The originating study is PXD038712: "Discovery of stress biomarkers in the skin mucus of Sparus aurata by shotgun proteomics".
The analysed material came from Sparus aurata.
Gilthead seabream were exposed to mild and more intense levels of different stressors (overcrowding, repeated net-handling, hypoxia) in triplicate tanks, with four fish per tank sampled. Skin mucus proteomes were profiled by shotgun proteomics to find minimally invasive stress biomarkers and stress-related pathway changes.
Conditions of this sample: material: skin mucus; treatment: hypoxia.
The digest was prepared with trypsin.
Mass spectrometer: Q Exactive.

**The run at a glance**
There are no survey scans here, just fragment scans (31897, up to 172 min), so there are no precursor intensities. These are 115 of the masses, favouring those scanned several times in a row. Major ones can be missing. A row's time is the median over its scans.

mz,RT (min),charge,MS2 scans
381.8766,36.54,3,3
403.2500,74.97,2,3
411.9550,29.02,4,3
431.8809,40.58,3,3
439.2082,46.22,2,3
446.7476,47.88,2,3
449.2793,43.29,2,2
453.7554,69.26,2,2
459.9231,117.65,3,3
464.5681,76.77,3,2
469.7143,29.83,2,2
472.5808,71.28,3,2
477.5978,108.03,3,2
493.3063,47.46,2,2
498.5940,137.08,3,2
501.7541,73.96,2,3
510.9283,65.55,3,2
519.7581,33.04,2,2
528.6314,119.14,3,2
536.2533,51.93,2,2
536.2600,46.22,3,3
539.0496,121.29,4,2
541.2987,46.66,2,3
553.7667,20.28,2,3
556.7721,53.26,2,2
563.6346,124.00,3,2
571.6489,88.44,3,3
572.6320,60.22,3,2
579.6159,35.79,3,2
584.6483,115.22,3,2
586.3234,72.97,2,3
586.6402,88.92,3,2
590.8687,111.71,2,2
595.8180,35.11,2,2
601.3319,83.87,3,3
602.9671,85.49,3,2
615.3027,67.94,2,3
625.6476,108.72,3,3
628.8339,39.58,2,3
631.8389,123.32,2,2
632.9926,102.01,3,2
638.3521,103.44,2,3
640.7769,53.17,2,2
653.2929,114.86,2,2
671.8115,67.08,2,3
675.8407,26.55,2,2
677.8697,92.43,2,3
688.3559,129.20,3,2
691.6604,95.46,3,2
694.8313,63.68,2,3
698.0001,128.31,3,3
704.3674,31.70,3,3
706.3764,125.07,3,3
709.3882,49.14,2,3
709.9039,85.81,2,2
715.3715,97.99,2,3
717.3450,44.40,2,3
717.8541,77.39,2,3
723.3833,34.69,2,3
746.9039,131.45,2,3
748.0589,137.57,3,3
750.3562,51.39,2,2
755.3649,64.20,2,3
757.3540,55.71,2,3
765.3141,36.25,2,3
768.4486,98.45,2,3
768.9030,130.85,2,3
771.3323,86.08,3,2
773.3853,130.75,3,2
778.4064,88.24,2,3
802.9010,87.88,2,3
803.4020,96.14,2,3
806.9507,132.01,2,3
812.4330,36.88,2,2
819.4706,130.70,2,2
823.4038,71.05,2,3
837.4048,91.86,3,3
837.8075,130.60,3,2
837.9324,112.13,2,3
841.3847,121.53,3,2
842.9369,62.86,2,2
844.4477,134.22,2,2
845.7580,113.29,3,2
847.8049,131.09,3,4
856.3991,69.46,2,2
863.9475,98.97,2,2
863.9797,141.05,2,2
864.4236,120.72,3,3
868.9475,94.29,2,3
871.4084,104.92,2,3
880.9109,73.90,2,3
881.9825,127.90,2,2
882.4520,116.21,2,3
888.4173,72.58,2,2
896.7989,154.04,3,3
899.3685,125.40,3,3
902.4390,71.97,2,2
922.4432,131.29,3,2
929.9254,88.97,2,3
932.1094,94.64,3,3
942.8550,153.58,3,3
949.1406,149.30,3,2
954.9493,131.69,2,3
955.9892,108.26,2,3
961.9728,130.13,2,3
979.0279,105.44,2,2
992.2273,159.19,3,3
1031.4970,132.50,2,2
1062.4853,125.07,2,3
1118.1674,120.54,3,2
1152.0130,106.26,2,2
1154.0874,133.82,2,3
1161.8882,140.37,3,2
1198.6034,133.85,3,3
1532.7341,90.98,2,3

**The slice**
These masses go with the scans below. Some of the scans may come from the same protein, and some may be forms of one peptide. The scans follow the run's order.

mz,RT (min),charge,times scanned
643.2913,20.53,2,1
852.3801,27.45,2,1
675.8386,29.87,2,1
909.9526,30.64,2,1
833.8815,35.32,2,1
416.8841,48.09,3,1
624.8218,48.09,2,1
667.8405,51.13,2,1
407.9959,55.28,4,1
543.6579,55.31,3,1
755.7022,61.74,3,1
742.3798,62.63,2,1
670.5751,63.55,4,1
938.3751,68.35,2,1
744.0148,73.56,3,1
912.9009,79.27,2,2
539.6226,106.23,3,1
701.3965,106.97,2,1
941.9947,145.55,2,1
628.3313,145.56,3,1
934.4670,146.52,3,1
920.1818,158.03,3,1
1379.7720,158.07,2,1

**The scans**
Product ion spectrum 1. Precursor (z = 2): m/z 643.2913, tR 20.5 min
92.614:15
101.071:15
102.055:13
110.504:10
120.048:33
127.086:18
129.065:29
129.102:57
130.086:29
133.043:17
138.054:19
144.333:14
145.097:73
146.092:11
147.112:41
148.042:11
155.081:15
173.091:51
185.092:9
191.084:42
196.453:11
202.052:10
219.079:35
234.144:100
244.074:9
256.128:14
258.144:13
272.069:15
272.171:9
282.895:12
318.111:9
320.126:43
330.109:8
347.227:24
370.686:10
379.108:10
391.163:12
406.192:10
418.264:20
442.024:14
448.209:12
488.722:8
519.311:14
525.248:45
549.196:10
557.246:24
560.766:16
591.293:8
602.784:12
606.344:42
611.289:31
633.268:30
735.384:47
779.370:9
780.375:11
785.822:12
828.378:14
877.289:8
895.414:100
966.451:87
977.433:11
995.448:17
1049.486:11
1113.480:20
Marked peaks: 147.112 y1, 234.144 y2, 347.227 y3, 418.264 y4, 519.311 y5, 606.344 y6, 735.384 y7, 895.414 y8, 448.209 y8^2+, 966.451 y9, 1113.480 y10, 557.246 y10^2+, 173.091 b2, 320.126 b3, 391.163 b4, 129.102 y1-H2O, 130.086 y1-NH3, 1049.486 y10-CH4SO, 525.248 y10-CH4SO^2+, 155.081 b2-H2O, 256.128 b3-CH4SO, 145.097 a2, 611.289 p-CH4SO^2+, 191.084 internal AM(+15.99)-CO, 219.079 internal AM(+15.99), 379.108 internal M(+15.99)AC(+57.02), 102.055 immonium E, 133.043 immonium C(cam)
Hits:
  TAM(+15.99)AC(+57.02)ESTAISK, very high
Source protein: Complement C3-like (LOC115582874, A0A671YQN5)

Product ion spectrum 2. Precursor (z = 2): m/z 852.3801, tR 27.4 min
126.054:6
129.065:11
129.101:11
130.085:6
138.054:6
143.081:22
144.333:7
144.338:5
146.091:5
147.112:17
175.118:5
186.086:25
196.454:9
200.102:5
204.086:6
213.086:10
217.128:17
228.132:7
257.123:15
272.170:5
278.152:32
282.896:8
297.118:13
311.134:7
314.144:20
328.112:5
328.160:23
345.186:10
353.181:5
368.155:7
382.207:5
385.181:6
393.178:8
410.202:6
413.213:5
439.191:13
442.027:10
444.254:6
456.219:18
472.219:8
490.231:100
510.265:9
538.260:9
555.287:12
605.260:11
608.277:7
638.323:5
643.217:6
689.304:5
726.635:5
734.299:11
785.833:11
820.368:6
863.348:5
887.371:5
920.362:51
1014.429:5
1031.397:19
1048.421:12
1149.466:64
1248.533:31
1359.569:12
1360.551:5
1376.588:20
Marked peaks: 147.112 y1, 278.152 y2, 393.178 y3, 490.231 y4, 605.260 y5, 734.299 y6, 863.348 y7, 920.362 y8, 1048.421 y9, 1149.466 y10, 1248.533 y11, 1376.588 y12, 143.081 b2, 200.102 b3, 328.160 b4, 456.219 b5, 555.287 b6, 129.101 y1-H2O, 130.085 y1-NH3, 472.219 y4-H2O, 1031.397 y9-NH3, 1359.569 y12-NH3, 311.134 b4-NH3, 439.191 b5-NH3, 538.260 b6-NH3, 638.323 b7-H2O, 129.065 internal AG, 186.086 internal GQ, 213.086 internal DP, 228.132 internal QV, 257.123 internal QQ, 314.144 internal GQQ, 328.112 internal DPD, 385.181 internal AGQQ, 413.213 internal GQQV
Hits:
  AAGQQVTQGEEDPDMK, very high
Source protein: Smoothelin b (smtnb, A0A671UW55)

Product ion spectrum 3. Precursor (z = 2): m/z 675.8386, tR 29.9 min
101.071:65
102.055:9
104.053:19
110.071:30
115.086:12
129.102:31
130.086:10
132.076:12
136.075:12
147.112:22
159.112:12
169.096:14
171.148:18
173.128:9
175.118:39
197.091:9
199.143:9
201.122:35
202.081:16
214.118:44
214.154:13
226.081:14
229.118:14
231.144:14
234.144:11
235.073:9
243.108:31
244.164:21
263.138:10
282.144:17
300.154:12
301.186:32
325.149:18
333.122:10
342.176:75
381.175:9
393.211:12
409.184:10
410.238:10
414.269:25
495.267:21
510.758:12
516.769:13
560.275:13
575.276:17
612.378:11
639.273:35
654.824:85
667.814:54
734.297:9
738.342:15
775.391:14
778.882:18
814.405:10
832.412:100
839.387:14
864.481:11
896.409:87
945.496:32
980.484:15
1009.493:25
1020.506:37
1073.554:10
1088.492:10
Marked peaks: 175.118 y1, 409.184 y3, 639.273 y5, 738.342 y6, 839.387 y7, 896.409 y8, 1009.493 y9, 214.118 b2, 342.176 b3, 575.276 y5-CH4SO, 775.391 y7-CH4SO, 832.412 y8-CH4SO, 945.496 y9-CH4SO, 1073.554 y10-CH4SO, 560.275 y10-H2O^2+, 197.091 b2-NH3, 325.149 b3-NH3, 101.071 immonium Q, 102.055 immonium E, 104.053 immonium M
Hits:
  VNQIGTVTESM(+15.99)R, very high
Source protein: phosphopyruvate hydratase (eno1b, A0A671XLL4)

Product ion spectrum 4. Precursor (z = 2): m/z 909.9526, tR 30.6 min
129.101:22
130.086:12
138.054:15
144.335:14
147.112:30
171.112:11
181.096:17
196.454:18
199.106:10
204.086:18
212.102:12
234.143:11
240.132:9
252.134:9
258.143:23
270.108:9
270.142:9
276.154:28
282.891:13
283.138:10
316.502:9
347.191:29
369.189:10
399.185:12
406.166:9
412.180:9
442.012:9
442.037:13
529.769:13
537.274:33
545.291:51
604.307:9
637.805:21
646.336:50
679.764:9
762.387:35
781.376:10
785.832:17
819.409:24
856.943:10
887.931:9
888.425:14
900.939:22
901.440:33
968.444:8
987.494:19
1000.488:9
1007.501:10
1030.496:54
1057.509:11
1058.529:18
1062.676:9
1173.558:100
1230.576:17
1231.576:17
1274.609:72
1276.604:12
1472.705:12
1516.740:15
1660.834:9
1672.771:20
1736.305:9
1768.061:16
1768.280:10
Marked peaks: 147.112 y1, 276.154 y2, 347.191 y3, 545.291 y5, 646.336 y6, 1000.488 y10, 1057.509 y11, 369.189 b3, 537.274 b5, 762.387 b7, 819.409 b8, 987.494 b10, 1058.529 b11, 529.769 b11^2+, 1173.558 b12, 1274.609 b13, 637.805 b13^2+, 1472.705 b15, 1672.771 b17, 129.101 y1-H2O, 130.086 y1-NH3, 258.143 y2-H2O, 900.939 p-H2O^2+, 901.440 p-NH3^2+, 171.112 internal TP-CO, 181.096 internal TP-H2O, 199.106 internal TP, 240.132 internal PAA, 252.134 internal PTA-H2O, 270.142 internal PTA, 283.138 internal PQG, 399.185 internal PTAE
Hits:
  (-17.03)-QTRPAPQGPAADTPTAEK, very high
Source protein: Zinc finger CCCH-type containing 11A (zc3h11a, A0A671UBU3)

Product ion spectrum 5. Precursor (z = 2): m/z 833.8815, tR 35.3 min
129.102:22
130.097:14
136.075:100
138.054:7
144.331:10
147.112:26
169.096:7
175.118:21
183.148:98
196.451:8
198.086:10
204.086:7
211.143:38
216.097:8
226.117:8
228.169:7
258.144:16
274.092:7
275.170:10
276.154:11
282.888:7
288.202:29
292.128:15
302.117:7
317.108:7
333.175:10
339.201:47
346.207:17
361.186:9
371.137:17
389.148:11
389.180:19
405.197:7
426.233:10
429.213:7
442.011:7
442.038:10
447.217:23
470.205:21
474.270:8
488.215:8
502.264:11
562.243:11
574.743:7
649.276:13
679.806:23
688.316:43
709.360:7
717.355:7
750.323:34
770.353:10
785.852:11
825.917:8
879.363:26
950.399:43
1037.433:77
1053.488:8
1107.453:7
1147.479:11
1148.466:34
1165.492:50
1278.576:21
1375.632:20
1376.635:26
Marked peaks: 147.112 y1, 276.154 y2, 333.175 y3, 447.217 y4, 562.243 y5, 649.276 y6, 750.323 y7, 879.363 y8, 950.399 y9, 1037.433 y10, 1165.492 y11, 1278.576 y12, 1375.632 y13, 688.316 y13^2+, 292.128 b3, 389.180 b4, 502.264 b5, 717.355 b7, 129.102 y1-H2O, 258.144 y2-H2O, 1147.479 y11-H2O, 1148.466 y11-NH3, 679.806 y13-NH3^2+, 361.186 a4, 474.270 a5, 183.148 internal PI-CO, 198.086 internal QS-H2O, 211.143 internal PI, 216.097 internal QS, 317.108 internal SDN, 339.201 internal PIQ, 426.233 internal PIQS, 136.075 immonium Y, 1376.635 y13 13C
Hits:
  AGYPIQSAETSDNGEK, very high
Source protein: Zinc finger CCCH-type containing 11A (zc3h11a, A0A671UBU3)

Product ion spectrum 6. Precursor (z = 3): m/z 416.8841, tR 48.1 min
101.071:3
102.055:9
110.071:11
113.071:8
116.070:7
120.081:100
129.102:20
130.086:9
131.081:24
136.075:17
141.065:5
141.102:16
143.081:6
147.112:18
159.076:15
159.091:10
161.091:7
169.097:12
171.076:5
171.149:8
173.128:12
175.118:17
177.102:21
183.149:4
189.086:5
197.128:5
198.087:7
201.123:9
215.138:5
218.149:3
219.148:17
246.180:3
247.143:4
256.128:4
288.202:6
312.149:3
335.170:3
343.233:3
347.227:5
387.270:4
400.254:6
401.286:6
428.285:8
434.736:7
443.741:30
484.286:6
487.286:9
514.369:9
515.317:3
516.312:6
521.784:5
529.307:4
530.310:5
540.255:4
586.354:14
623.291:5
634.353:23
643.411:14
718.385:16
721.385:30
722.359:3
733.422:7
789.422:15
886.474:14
Marked peaks: 147.112 y1, 246.180 y2, 347.227 y3, 484.286 y4, 718.385 y6, 789.422 y7, 886.474 y8, 443.741 y8^2+, 159.076 b2, 129.102 y1-H2O, 130.086 y1-NH3, 434.736 y8-H2O^2+, 141.065 b2-H2O, 198.087 b3-H2O, 131.081 a2, 141.102 internal PA-CO, 169.097 internal PA, 256.128 internal PAS, 540.255 internal PASFH, 110.071 immonium H, 120.081 immonium F
Hits:
  ASGFPASFHTVK, very high
Source protein: Uncharacterized protein (LOC115573999, A0A671WVG5)
Probably mixed in: LSFSGPVK/2 at m/z 417.74, with 201.123 b2, 343.233 y3, 400.254 y4, 487.286 y5, 634.353 y6, 721.385 y7

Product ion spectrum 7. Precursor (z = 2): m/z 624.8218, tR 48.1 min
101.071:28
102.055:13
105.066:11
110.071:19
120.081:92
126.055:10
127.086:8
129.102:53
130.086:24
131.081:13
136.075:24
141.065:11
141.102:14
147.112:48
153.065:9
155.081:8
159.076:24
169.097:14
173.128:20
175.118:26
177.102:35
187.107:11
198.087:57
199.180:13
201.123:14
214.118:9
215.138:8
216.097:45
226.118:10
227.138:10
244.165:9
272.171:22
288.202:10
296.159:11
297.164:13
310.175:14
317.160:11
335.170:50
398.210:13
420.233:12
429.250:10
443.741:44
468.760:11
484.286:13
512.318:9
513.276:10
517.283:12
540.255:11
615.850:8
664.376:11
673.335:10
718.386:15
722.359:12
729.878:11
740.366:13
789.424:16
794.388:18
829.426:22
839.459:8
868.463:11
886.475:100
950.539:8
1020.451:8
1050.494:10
Same neutral mass as scan 6, in a different charge state and at about the same time. Recurring here: scan 6's b2, y1, y4, y6, y7, y8 and y8^2+.
Marked peaks: 147.112 y1, 484.286 y4, 718.386 y6, 789.424 y7, 886.475 y8, 443.741 y8^2+, 159.076 b2, 216.097 b3, 129.102 y1-H2O, 130.086 y1-NH3, 868.463 y8-H2O, 141.065 b2-H2O, 198.087 b3-H2O, 131.081 a2, 141.102 internal PA-CO, 169.097 internal PA, 173.128 internal TV-CO, 201.123 internal TV, 540.255 internal PASFH, 110.071 immonium H, 120.081 immonium F
Hits:
  ASGFPASFHTVK, very high
Source protein: Uncharacterized protein (LOC115573999, A0A671WVG5)

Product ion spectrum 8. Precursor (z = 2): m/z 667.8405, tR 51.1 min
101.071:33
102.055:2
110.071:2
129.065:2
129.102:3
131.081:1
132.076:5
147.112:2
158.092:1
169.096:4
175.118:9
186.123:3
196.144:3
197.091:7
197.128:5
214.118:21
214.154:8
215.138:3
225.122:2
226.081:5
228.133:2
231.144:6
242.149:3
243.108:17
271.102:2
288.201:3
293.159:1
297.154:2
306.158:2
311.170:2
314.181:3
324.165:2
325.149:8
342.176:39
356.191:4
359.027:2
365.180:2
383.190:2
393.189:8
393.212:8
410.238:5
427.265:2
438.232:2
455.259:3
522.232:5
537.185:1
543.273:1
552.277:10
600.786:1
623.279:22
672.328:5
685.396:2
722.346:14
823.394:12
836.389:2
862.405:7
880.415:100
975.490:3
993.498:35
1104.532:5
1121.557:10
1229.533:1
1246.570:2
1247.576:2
Against scan 3, this peptide measures about 16.00 Da lighter. Shared peaks include that scan's b2, b3 and y1. Shifted by that mass: scan 3's y3 to 393.189, y5 to 623.279, y6 to 722.346, y7 to 823.394, y8 to 880.415.
Marked peaks: 175.118 y1, 306.158 y2, 393.189 y3, 522.232 y4, 623.279 y5, 722.346 y6, 823.394 y7, 880.415 y8, 993.498 y9, 1121.557 y10, 214.118 b2, 342.176 b3, 455.259 b4, 158.092 y1-NH3, 862.405 y8-H2O, 975.490 y9-H2O, 1104.532 y10-NH3, 552.277 y10-H2O^2+, 197.091 b2-NH3, 324.165 b3-H2O, 325.149 b3-NH3, 438.232 b4-NH3, 186.123 a2, 314.181 a3, 427.265 a4, 214.154 internal QI-CO, 242.149 internal QI, 243.108 internal NQ, 356.191 internal NQI, 101.071 immonium Q, 102.055 immonium E
Hits:
  VNQIGTVTESMR, very high
Source protein: phosphopyruvate hydratase (eno1b, A0A671XLL4)

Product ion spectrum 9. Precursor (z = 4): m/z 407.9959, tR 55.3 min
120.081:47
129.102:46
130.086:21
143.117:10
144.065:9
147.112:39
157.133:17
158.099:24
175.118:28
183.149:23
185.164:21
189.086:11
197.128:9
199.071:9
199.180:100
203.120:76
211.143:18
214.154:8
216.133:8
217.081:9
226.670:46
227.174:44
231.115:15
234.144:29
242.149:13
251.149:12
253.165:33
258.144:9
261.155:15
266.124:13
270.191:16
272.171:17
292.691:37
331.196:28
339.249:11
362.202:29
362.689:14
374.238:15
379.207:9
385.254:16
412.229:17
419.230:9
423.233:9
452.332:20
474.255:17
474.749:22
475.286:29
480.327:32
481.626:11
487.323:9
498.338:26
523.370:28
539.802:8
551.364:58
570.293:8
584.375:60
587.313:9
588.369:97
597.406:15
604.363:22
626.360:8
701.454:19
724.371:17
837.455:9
Marked peaks: 147.112 y1, 234.144 y2, 331.196 y3, 587.313 y5, 724.371 y6, 362.689 y6^2+, 837.455 y7, 419.230 y7^2+, 539.802 y9^2+, 270.191 b2, 480.327 b4, 551.364 b5, 129.102 y1-H2O, 130.086 y1-NH3, 216.133 y2-H2O, 474.255 y8-H2O^2+, 474.749 y8-NH3^2+, 253.165 b2-NH3, 175.118 b3-H2O^2+, 339.249 a3, 452.332 a4, 523.370 a5, 379.207 internal QLH
Hits:
  LRPIAIQLHQQPSK, very high
Source protein: Uncharacterized protein (LOC115573999, A0A671WVG5)

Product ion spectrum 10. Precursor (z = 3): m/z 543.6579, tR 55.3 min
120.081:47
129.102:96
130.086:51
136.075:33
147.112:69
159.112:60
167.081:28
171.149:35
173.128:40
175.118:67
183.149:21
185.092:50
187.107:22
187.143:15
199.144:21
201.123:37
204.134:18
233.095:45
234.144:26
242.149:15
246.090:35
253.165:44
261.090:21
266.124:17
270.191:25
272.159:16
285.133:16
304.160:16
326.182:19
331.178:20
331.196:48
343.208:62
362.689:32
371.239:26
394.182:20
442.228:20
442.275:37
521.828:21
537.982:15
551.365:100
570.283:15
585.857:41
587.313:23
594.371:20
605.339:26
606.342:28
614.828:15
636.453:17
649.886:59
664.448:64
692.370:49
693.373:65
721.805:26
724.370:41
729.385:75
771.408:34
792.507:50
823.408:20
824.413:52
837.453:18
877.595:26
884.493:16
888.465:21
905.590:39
Same neutral mass as scan 9, at another charge and at about the same time. Shared peaks include scan 9's b5, y1, y2, y3, y5, y6, y6^2+ and y7.
Marked peaks: 147.112 y1, 234.144 y2, 331.196 y3, 587.313 y5, 724.370 y6, 362.689 y6^2+, 837.453 y7, 270.191 b2, 551.365 b5, 664.448 b6, 792.507 b7, 905.590 b8, 521.828 b9^2+, 585.857 b10^2+, 649.886 b11^2+, 129.102 y1-H2O, 130.086 y1-NH3, 442.228 y4-NH3, 570.283 y5-NH3, 253.165 b2-NH3, 175.118 b3-H2O^2+, 636.453 a6, 877.595 a8, 537.982 p-NH3^3+, 394.182 internal HQQ
Hits:
  LRPIAIQLHQQPSK, very high
Source protein: Uncharacterized protein (LOC115573999, A0A671WVG5)
Probably mixed in: EMMSYVPAR/2 at m/z 542.25, with 261.090 b2, 343.208 y3, 442.275 y4, 605.339 y5, 692.370 y6, 823.408 y7

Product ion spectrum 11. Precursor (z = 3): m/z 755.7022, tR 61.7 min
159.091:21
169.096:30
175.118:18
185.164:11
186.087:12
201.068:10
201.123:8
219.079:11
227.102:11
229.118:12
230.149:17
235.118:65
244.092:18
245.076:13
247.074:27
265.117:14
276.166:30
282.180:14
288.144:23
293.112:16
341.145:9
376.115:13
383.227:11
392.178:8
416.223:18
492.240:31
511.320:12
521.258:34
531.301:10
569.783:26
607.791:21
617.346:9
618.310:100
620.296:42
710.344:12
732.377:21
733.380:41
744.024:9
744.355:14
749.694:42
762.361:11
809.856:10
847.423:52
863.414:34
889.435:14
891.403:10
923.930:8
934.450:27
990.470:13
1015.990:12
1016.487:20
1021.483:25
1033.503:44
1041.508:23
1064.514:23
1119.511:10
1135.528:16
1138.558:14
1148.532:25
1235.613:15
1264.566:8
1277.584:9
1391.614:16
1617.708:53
Marked peaks: 175.118 y1, 276.166 y2, 492.240 y4, 620.296 y5, 733.380 y6, 847.423 y7, 1033.503 y8, 1148.532 y9, 1391.614 y11, 1617.708 y13, 923.930 y15^2+, 1015.990 y17^2+, 1064.514 y18^2+, 235.118 b2, 288.144 b3-H2O, 607.791 b11-H2O^2+, 749.694 p-H2O^3+, 169.096 internal PA, 227.102 internal PE, 230.149 internal TK, 244.092 internal EN, 245.076 internal ED, 282.180 internal PAL, 341.145 internal PEN, 383.227 internal PALT, 511.320 internal PALTK, 159.091 immonium W, 1016.487 y17^2+ 13C
Hits:
  HPALTKPENEDWNLQSETR, very high
Source protein: Plastin-3 (LOC115568982, A0A671WPF7)

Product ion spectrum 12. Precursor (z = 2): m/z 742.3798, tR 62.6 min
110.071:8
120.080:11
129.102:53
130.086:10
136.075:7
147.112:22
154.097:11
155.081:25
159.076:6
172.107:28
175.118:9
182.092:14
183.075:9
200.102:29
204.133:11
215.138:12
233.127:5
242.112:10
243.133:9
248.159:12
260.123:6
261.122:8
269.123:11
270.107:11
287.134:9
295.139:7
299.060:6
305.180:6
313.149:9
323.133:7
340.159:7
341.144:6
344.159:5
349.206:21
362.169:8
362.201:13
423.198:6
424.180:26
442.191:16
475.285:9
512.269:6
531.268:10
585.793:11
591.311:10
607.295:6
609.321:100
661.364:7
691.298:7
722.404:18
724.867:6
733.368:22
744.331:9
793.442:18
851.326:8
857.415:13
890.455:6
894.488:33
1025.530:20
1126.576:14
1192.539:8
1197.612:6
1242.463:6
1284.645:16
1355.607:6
Marked peaks: 147.112 y1, 248.159 y2, 349.206 y3, 512.269 y4, 609.321 y5, 722.404 y6, 793.442 y7, 894.488 y8, 1025.530 y9, 1126.576 y10, 1197.612 y11, 1284.645 y12, 200.102 b2, 287.134 b3, 691.298 b7, 129.102 y1-H2O, 130.086 y1-NH3, 591.311 y5-H2O, 182.092 b2-H2O, 183.075 b2-NH3, 269.123 b3-H2O, 270.107 b3-NH3, 340.159 b4-H2O, 341.144 b4-NH3, 442.191 b5-NH3, 744.331 b8-H2O, 857.415 b9-H2O, 172.107 a2, 733.368 p-H2O^2+, 159.076 internal AS, 233.127 internal PY-CO, 242.112 internal SAT-H2O, 260.123 internal SAT, 261.122 internal PY, 344.159 internal PYT-H2O, 362.169 internal PYT, 136.075 immonium Y
Hits:
  QASATMTALPYTTK, very high
Source protein: Complement C3-like (LOC115582874, A0A671YQN5)

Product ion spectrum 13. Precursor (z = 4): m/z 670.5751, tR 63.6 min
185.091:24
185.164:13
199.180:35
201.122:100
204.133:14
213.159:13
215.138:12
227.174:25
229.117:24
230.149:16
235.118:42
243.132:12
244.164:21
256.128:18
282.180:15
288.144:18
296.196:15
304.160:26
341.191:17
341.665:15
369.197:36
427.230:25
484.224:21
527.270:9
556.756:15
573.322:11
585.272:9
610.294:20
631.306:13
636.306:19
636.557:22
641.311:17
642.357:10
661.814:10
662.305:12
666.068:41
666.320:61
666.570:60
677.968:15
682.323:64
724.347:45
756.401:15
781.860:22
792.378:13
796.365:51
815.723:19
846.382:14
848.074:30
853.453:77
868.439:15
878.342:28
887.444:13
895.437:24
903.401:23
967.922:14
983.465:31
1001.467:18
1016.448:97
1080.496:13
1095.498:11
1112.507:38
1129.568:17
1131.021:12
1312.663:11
Marked peaks: 304.160 y2, 631.306 y10^2+, 724.347 y11^2+, 781.860 y12^2+, 846.382 y13^2+, 903.401 y14^2+, 967.922 y15^2+, 1016.448 y16^2+, 677.968 y16^3+, 1080.496 y17^2+, 1131.021 y18^2+, 815.723 y20^3+, 848.074 y21^3+, 636.306 y21^4+, 235.118 b2, 288.144 b3-H2O, 666.068 p-H2O^4+, 666.320 p-NH3^4+, 282.180 internal PAL, 636.557 y21^4+ 13C, 666.570 p-NH3^4+ 13C
Hits:
  HPALTKPENEDWNLQSETREER, very high
Source protein: Plastin-3 (LOC115568982, A0A671WPF7)

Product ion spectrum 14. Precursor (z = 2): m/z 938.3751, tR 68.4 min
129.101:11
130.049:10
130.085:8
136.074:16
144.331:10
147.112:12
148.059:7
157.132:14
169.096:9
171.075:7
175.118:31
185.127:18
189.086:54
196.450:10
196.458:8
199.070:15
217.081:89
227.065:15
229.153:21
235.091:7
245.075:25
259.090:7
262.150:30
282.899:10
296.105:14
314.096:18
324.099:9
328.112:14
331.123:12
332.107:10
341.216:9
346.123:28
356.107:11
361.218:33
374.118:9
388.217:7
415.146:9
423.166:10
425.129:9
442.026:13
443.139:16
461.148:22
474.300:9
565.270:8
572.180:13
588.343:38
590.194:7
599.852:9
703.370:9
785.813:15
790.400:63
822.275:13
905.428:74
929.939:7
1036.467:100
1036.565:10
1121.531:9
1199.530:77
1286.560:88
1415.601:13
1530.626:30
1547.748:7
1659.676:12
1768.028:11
Marked peaks: 175.118 y1, 262.150 y2, 361.218 y3, 474.300 y4, 588.343 y5, 703.370 y6, 790.400 y7, 905.428 y8, 1036.467 y9, 1199.530 y10, 1286.560 y11, 1415.601 y12, 1530.626 y13, 1659.676 y14, 217.081 b2, 346.123 b3, 461.148 b4, 590.194 b5, 199.070 b2-H2O, 328.112 b3-H2O, 443.139 b4-H2O, 572.180 b5-H2O, 822.275 b7-H2O, 189.086 a2, 227.065 internal ED-H2O, 245.075 internal ED, 259.090 internal EE, 314.096 internal DES-H2O, 332.107 internal DES, 356.107 internal EED-H2O, 374.118 internal EED, 136.074 immonium Y
Hits:
  SEEDESYMDSDNIVSR, high
Source protein: a variant or close relative of Complement C3-like (LOC115582874, A0A671YQN5)

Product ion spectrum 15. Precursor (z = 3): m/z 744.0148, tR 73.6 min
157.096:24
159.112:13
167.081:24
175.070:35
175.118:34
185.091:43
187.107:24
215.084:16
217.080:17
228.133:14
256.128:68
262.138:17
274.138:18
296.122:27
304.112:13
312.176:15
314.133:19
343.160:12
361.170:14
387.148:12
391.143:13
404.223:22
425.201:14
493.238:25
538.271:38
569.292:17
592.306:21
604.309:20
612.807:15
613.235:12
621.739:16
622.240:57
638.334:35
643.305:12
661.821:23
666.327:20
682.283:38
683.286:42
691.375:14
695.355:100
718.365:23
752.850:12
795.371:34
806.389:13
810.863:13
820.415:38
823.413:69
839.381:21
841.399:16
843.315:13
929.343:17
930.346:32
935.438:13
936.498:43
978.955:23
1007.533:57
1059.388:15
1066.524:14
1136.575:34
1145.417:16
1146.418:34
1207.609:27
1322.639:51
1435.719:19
Marked peaks: 175.118 y1, 404.223 y4, 638.334 y6, 695.355 y7, 823.413 y8, 936.498 y9, 1007.533 y10, 1136.575 y11, 1207.609 y12, 604.309 y12^2+, 1322.639 y13, 661.821 y13^2+, 1435.719 y14, 718.365 y14^2+, 841.399 y16^2+, 935.438 y18^2+, 978.955 y19^2+, 175.070 b2, 274.138 b3, 361.170 b4, 262.138 y5-H2O^2+, 806.389 y8-NH3, 256.128 b3-H2O, 343.160 b4-H2O, 159.112 internal SV-CO, 187.107 internal SV, 217.080 internal TD, 304.112 internal STD, 387.148 internal DAEA, 391.143 internal SSTD
Hits:
  SSVSSTDMLDAEALQGPHSAAR, very high
Source protein: ARF guanine nucleotide exchange factor 2 (ARFGEF2, A0A671WX18)

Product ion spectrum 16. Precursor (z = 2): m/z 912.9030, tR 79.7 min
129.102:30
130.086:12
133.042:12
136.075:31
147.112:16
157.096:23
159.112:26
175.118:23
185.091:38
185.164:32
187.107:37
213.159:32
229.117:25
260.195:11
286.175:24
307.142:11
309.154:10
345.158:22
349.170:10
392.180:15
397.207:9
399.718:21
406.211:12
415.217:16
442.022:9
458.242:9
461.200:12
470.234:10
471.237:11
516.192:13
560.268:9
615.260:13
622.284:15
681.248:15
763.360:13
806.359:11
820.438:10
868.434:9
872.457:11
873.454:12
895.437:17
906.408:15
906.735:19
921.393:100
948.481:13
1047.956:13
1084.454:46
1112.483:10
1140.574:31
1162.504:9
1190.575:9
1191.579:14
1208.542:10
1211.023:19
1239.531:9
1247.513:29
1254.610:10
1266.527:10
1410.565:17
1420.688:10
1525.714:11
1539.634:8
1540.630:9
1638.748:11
Marked peaks: 147.112 y1, 307.142 y2, 406.211 y3, 622.284 y5, 921.393 y8, 461.200 y8^2+, 1084.454 y9, 1247.513 y10, 1539.634 y12, 187.107 b2, 286.175 b3, 415.217 b4, 129.102 y1-H2O, 130.086 y1-NH3, 615.260 y10-H2O^2+, 397.207 b4-H2O, 560.268 b5-H2O, 159.112 a2, 392.180 internal VEY, 516.192 internal PSDSE, 133.042 immonium C(cam), 136.075 immonium Y, 1540.630 y12 13C
Hits:
  SVVEYYYPSDSEVC(+57.02)K, very high
Source protein: Uncharacterized protein (LOC115573999, A0A671WVG5)

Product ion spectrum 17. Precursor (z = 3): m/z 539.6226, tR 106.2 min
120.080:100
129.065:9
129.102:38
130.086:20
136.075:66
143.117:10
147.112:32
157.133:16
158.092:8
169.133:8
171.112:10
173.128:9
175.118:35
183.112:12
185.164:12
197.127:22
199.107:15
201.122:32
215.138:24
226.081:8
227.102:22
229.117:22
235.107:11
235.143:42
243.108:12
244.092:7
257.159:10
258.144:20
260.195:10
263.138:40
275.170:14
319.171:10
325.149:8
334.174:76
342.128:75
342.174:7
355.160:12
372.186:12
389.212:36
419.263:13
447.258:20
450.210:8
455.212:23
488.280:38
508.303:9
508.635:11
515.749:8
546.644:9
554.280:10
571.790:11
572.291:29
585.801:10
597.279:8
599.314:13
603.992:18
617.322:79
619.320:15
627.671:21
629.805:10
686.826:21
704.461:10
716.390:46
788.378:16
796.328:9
Marked peaks: 147.112 y1, 275.170 y2, 389.212 y3, 488.280 y4, 617.322 y5, 716.390 y6, 585.801 y10^2+, 263.138 b2, 334.174 b3, 447.258 b4, 788.378 b7, 129.102 y1-H2O, 130.086 y1-NH3, 257.159 y2-H2O, 258.144 y2-NH3, 372.186 y3-NH3, 599.314 y5-H2O, 235.143 a2, 419.263 a4, 199.107 internal PE-CO, 201.122 internal DL-CO, 227.102 internal PE, 229.117 internal DL, 235.107 internal YA, 243.108 internal NQ, 342.128 internal PED, 342.174 internal VNQ, 455.212 internal LPED, 554.280 internal PEDLV, 136.075 immonium Y
Hits:
  VYALPEDLVEVNQK, very high
Source protein: Plastin-3 (LOC115568982, A0A671WPF7)

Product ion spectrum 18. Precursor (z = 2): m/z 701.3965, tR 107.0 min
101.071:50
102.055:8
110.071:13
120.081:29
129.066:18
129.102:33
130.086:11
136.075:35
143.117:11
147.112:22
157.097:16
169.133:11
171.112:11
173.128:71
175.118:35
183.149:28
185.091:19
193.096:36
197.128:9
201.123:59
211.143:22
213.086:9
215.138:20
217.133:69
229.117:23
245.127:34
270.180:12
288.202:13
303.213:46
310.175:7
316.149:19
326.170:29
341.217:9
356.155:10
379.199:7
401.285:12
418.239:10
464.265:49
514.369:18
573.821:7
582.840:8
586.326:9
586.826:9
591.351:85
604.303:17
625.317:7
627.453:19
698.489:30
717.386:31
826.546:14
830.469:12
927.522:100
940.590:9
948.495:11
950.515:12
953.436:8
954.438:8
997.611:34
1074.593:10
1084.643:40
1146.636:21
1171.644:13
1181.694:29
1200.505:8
Marked peaks: 175.118 y1, 288.202 y2, 401.285 y3, 514.369 y4, 627.453 y5, 698.489 y6, 826.546 y7, 940.590 y8, 997.611 y9, 1084.643 y10, 1181.694 y11, 591.351 y11^2+, 582.840 y11-NH3^2+, 193.096 a2, 356.155 internal PSGN, 101.071 immonium Q, 136.075 immonium Y
Hits:
  GYPSGNQALLLLR, very high
Source protein: Leucine rich pentatricopeptide repeat containing (LRPPRC, A0A671YBL8)

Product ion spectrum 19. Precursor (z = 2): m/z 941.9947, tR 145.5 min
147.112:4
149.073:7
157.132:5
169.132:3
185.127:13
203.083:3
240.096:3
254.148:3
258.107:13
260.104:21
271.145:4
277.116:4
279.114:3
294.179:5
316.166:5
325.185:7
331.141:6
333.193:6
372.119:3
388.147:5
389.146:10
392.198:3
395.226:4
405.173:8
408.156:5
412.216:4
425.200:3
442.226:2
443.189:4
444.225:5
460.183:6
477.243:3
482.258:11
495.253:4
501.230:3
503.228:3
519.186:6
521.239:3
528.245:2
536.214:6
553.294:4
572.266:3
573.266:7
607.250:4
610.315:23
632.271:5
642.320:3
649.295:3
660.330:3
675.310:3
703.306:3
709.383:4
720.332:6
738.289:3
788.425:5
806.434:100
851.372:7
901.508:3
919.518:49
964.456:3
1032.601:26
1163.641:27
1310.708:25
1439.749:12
Marked peaks: 147.112 y1, 294.179 y2, 395.226 y3, 482.258 y4, 553.294 y5, 610.315 y6, 709.383 y7, 806.434 y8, 919.518 y9, 1032.601 y10, 1163.641 y11, 1310.708 y12, 1439.749 y13, 185.127 b2, 316.166 b3, 444.225 b4, 573.266 b5, 720.332 b6, 851.372 b7, 964.456 b8, 788.425 y8-H2O, 901.508 y9-H2O, 703.306 b6-NH3, 157.132 a2, 203.083 internal AM, 240.096 internal QE-H2O, 254.148 internal PVG, 258.107 internal QE, 260.104 internal MQ, 277.116 internal EF, 279.114 internal FM, 325.185 internal PVGA, 331.141 internal AMQ, 389.146 internal MQE, 392.198 internal FMI, 405.173 internal QEF, 408.156 internal EFM, 412.216 internal PVGAS, 460.183 internal AMQE, 521.239 internal EFMI, 536.214 internal MQEF
Hits:
  LAMQEFMILPVGASTFK, very high
Source protein: phosphopyruvate hydratase (eno1b, A0A671XLL4)

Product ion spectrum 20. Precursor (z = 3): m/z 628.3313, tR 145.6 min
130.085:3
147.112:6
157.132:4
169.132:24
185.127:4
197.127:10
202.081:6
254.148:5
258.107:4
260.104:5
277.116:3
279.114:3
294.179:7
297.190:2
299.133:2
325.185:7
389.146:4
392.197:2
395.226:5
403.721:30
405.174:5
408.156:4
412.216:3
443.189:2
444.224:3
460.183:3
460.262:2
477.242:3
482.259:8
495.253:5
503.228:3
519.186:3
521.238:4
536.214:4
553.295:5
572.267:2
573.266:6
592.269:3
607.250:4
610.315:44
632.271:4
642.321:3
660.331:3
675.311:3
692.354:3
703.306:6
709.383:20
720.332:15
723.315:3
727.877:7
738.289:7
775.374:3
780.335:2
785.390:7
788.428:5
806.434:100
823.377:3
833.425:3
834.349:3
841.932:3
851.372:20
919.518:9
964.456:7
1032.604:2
The same neutral mass as scan 19, in a different charge state and at about the same time. Shared peaks include that scan's y3, y4, y5, y6, y7, y8, y9 and y10.
Marked peaks: 147.112 y1, 294.179 y2, 395.226 y3, 482.259 y4, 553.295 y5, 610.315 y6, 709.383 y7, 806.434 y8, 403.721 y8^2+, 919.518 y9, 460.262 y9^2+, 1032.604 y10, 185.127 b2, 444.224 b4, 573.266 b5, 720.332 b6, 851.372 b7, 964.456 b8, 130.085 y1-NH3, 692.354 y7-NH3, 788.428 y8-H2O, 703.306 b6-NH3, 834.349 b7-NH3, 157.132 a2, 823.377 a7, 169.132 internal PV-CO, 197.127 internal PV, 254.148 internal PVG, 258.107 internal QE, 260.104 internal MQ, 277.116 internal EF, 279.114 internal FM, 325.185 internal PVGA, 389.146 internal MQE, 392.197 internal FMI, 405.174 internal QEF, 408.156 internal EFM, 412.216 internal PVGAS, 460.183 internal AMQE, 521.238 internal EFMI, 536.214 internal MQEF
Hits:
  LAMQEFMILPVGASTFK, very high
Source protein: phosphopyruvate hydratase (eno1b, A0A671XLL4)

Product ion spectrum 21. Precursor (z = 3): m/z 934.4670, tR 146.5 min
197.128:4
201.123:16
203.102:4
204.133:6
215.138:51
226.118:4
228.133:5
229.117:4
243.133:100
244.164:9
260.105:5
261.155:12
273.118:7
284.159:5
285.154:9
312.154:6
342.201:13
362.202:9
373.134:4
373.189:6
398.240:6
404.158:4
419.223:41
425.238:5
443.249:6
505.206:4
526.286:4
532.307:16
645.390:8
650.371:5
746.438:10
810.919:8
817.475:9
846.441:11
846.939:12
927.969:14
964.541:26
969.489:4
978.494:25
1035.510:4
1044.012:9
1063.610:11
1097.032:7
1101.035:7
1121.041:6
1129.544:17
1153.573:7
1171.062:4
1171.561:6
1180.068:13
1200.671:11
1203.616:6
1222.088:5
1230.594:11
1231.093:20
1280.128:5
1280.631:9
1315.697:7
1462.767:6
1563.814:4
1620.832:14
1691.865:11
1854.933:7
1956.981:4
Marked peaks: 204.133 y2, 261.155 y3, 362.202 y4, 419.223 y5, 532.307 y6, 645.390 y7, 746.438 y8, 817.475 y9, 964.541 y10, 1063.610 y11, 1200.671 y12, 1315.697 y13, 1462.767 y14, 1563.814 y15, 1620.832 y16, 810.919 y16^2+, 1691.865 y17, 846.441 y17^2+, 1854.933 y18, 927.969 y18^2+, 978.494 y19^2+, 1044.012 y20^2+, 1101.035 y21^2+, 1129.544 y22^2+, 1180.068 y23^2+, 1230.594 y24^2+, 1280.128 y25^2+, 243.133 b2, 342.201 b3, 443.249 b4, 969.489 y19-H2O^2+, 1121.041 y22-NH3^2+, 1171.062 y23-H2O^2+, 1171.561 y23-NH3^2+, 1222.088 y24-NH3^2+, 425.238 b4-H2O, 526.286 b5-H2O, 215.138 a2, 201.123 internal VT, 203.102 internal TT, 229.117 internal EV, 273.118 internal TGN, 404.158 internal TGNM, 846.939 y17^2+ 13C, 1231.093 y24^2+ 13C, 1280.631 y25^2+ 13C
Hits:
  LEVTTGNMTYAGTFDHVFATLIGTGGK, very high
Source protein: Uncharacterized protein (LOC115573999, A0A671WVG5)

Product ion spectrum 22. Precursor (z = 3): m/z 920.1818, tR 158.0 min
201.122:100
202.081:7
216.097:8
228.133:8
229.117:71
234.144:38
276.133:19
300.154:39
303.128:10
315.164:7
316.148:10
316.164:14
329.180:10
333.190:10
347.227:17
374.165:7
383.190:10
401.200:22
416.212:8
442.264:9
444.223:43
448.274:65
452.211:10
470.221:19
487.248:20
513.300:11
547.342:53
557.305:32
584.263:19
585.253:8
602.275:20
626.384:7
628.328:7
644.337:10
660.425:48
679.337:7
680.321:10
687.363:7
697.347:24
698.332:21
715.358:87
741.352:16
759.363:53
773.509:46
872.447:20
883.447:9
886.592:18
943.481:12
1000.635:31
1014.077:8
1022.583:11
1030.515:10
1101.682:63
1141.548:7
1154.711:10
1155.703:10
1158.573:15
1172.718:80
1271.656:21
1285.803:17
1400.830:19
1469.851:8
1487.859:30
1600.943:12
Marked peaks: 234.144 y2, 347.227 y3, 448.274 y4, 547.342 y5, 660.425 y6, 773.509 y7, 886.592 y8, 1000.635 y9, 1101.682 y10, 1172.718 y11, 1285.803 y12, 1400.830 y13, 1487.859 y14, 1600.943 y15, 1022.583 y19^2+, 229.117 b2, 300.154 b3, 401.200 b4, 602.275 b6, 715.358 b7, 883.447 b9, 1030.515 b10, 1158.573 b11, 1271.656 b12, 1154.711 y11-H2O, 1469.851 y14-H2O, 1014.077 y19-NH3^2+, 383.190 b4-H2O, 470.221 b5-H2O, 584.263 b6-H2O, 585.253 b6-NH3, 697.347 b7-H2O, 698.332 b7-NH3, 1141.548 b11-NH3, 201.122 a2, 687.363 a7, 202.081 internal SN, 216.097 internal TN, 228.133 internal NL, 276.133 internal FQ, 303.128 internal TSN, 315.164 internal SNL, 316.148 internal LSD, 316.164 internal PAF, 329.180 internal QLS, 374.165 internal ATSN, 416.212 internal TSNL, 442.264 internal TNLL, 444.223 internal PAFQ, 557.305 internal PAFQL, 644.337 internal PAFQLS
Hits:
  DIATSNLPAFQLSDIATNLLIVTLSK, very high
Source protein: Leucine rich pentatricopeptide repeat containing (LRPPRC, A0A671YBL8)

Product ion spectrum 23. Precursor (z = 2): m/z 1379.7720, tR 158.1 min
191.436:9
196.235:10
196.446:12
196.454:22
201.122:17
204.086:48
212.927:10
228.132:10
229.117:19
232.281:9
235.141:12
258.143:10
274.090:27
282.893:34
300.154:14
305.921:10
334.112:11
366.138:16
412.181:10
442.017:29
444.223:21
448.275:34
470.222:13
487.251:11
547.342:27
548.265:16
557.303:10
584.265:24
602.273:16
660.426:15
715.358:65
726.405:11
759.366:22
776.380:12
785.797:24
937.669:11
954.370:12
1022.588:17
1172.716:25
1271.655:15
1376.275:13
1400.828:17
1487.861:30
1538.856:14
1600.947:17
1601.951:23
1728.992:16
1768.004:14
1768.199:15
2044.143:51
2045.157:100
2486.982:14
The same neutral mass as scan 22, in a different charge state and at about the same time. Shared peaks include that scan's y4, y5, y6, y11, y13, y14, y15 and y19^2+.
Marked peaks: 448.275 y4, 547.342 y5, 660.426 y6, 1172.716 y11, 1400.828 y13, 1487.861 y14, 1600.947 y15, 1728.992 y16, 2044.143 y19, 1022.588 y19^2+, 229.117 b2, 300.154 b3, 602.273 b6, 715.358 b7, 1271.655 b12, 470.222 b5-H2O, 584.265 b6-H2O, 201.122 a2, 228.132 internal NL, 444.223 internal PAFQ, 557.303 internal PAFQL, 1601.951 y15 13C, 2045.157 y19 13C
Hits:
  DIATSNLPAFQLSDIATNLLIVTLSK, high
Source protein: Leucine rich pentatricopeptide repeat containing (LRPPRC, A0A671YBL8)

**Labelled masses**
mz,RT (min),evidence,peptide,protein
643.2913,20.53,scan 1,TAM(+15.99)AC(+57.02)ESTAISK,Complement C3-like (A0A671YQN5)
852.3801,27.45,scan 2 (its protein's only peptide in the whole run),AAGQQVTQGEEDPDMK,smtnb (rests on one peptide)
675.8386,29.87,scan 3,VNQIGTVTESM(+15.99)R,eno1b
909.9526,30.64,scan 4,(-17.03)-QTRPAPQGPAADTPTAEK,zc3h11a
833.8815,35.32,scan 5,AGYPIQSAETSDNGEK,zc3h11a
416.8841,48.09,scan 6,ASGFPASFHTVK,Uncharacterized protein (A0A671WVG5)
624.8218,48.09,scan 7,ASGFPASFHTVK,Uncharacterized protein (A0A671WVG5)
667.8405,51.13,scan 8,VNQIGTVTESMR,eno1b
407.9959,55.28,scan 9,LRPIAIQLHQQPSK,Uncharacterized protein (A0A671WVG5)
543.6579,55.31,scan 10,LRPIAIQLHQQPSK,Uncharacterized protein (A0A671WVG5)
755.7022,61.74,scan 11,HPALTKPENEDWNLQSETR,Plastin-3 (A0A671WPF7)
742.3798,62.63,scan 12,QASATMTALPYTTK,Complement C3-like (A0A671YQN5)
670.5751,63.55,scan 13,HPALTKPENEDWNLQSETREER,Plastin-3 (A0A671WPF7)
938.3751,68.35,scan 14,SEEDESYMDSDNIVSR,a variant or close relative of Complement C3-like (A0A671YQN5)
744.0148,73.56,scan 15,SSVSSTDMLDAEALQGPHSAAR,ARFGEF2
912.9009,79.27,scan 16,SVVEYYYPSDSEVC(+57.02)K,Uncharacterized protein (A0A671WVG5)
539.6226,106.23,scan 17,VYALPEDLVEVNQK,Plastin-3 (A0A671WPF7)
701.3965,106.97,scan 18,GYPSGNQALLLLR,LRPPRC
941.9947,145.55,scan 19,LAMQEFMILPVGASTFK,eno1b
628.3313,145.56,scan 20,LAMQEFMILPVGASTFK,eno1b
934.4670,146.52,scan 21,LEVTTGNMTYAGTFDHVFATLIGTGGK,Uncharacterized protein (A0A671WVG5)
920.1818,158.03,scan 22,DIATSNLPAFQLSDIATNLLIVTLSK,LRPPRC
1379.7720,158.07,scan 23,DIATSNLPAFQLSDIATNLLIVTLSK,LRPPRC

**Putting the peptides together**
- Scans 1, 12 and 14: 3 peptides of Complement C3-like (LOC115582874, A0A671YQN5) or of its close relatives.
- Scans 3, 8, 19 and 20: 2 peptides of phosphopyruvate hydratase (eno1b, A0A671XLL4). These scans cover residues 170-186 and 351-362 of its 441 residues.
- Scans 4 and 5: 2 peptides of Zinc finger CCCH-type containing 11A (zc3h11a, A0A671UBU3). These scans cover residues 241-256 and 706-723 of its 930 residues.
- Scans 6, 7, 9, 10, 16 and 21: 4 peptides of Uncharacterized protein (LOC115573999, A0A671WVG5). These scans cover residues 62-88, 347-360, 510-524 and 545-556 of its 695 residues.
- Scans 11, 13 and 17: 3 peptides of Plastin-3 (LOC115568982, A0A671WPF7). These scans cover residues 361-382 and 582-595 of its 612 residues.
- Scans 18, 22 and 23: 2 peptides of Leucine rich pentatricopeptide repeat containing (LRPPRC, A0A671YBL8). These scans cover residues 137-149 and 1135-1160 of its 1439 residues.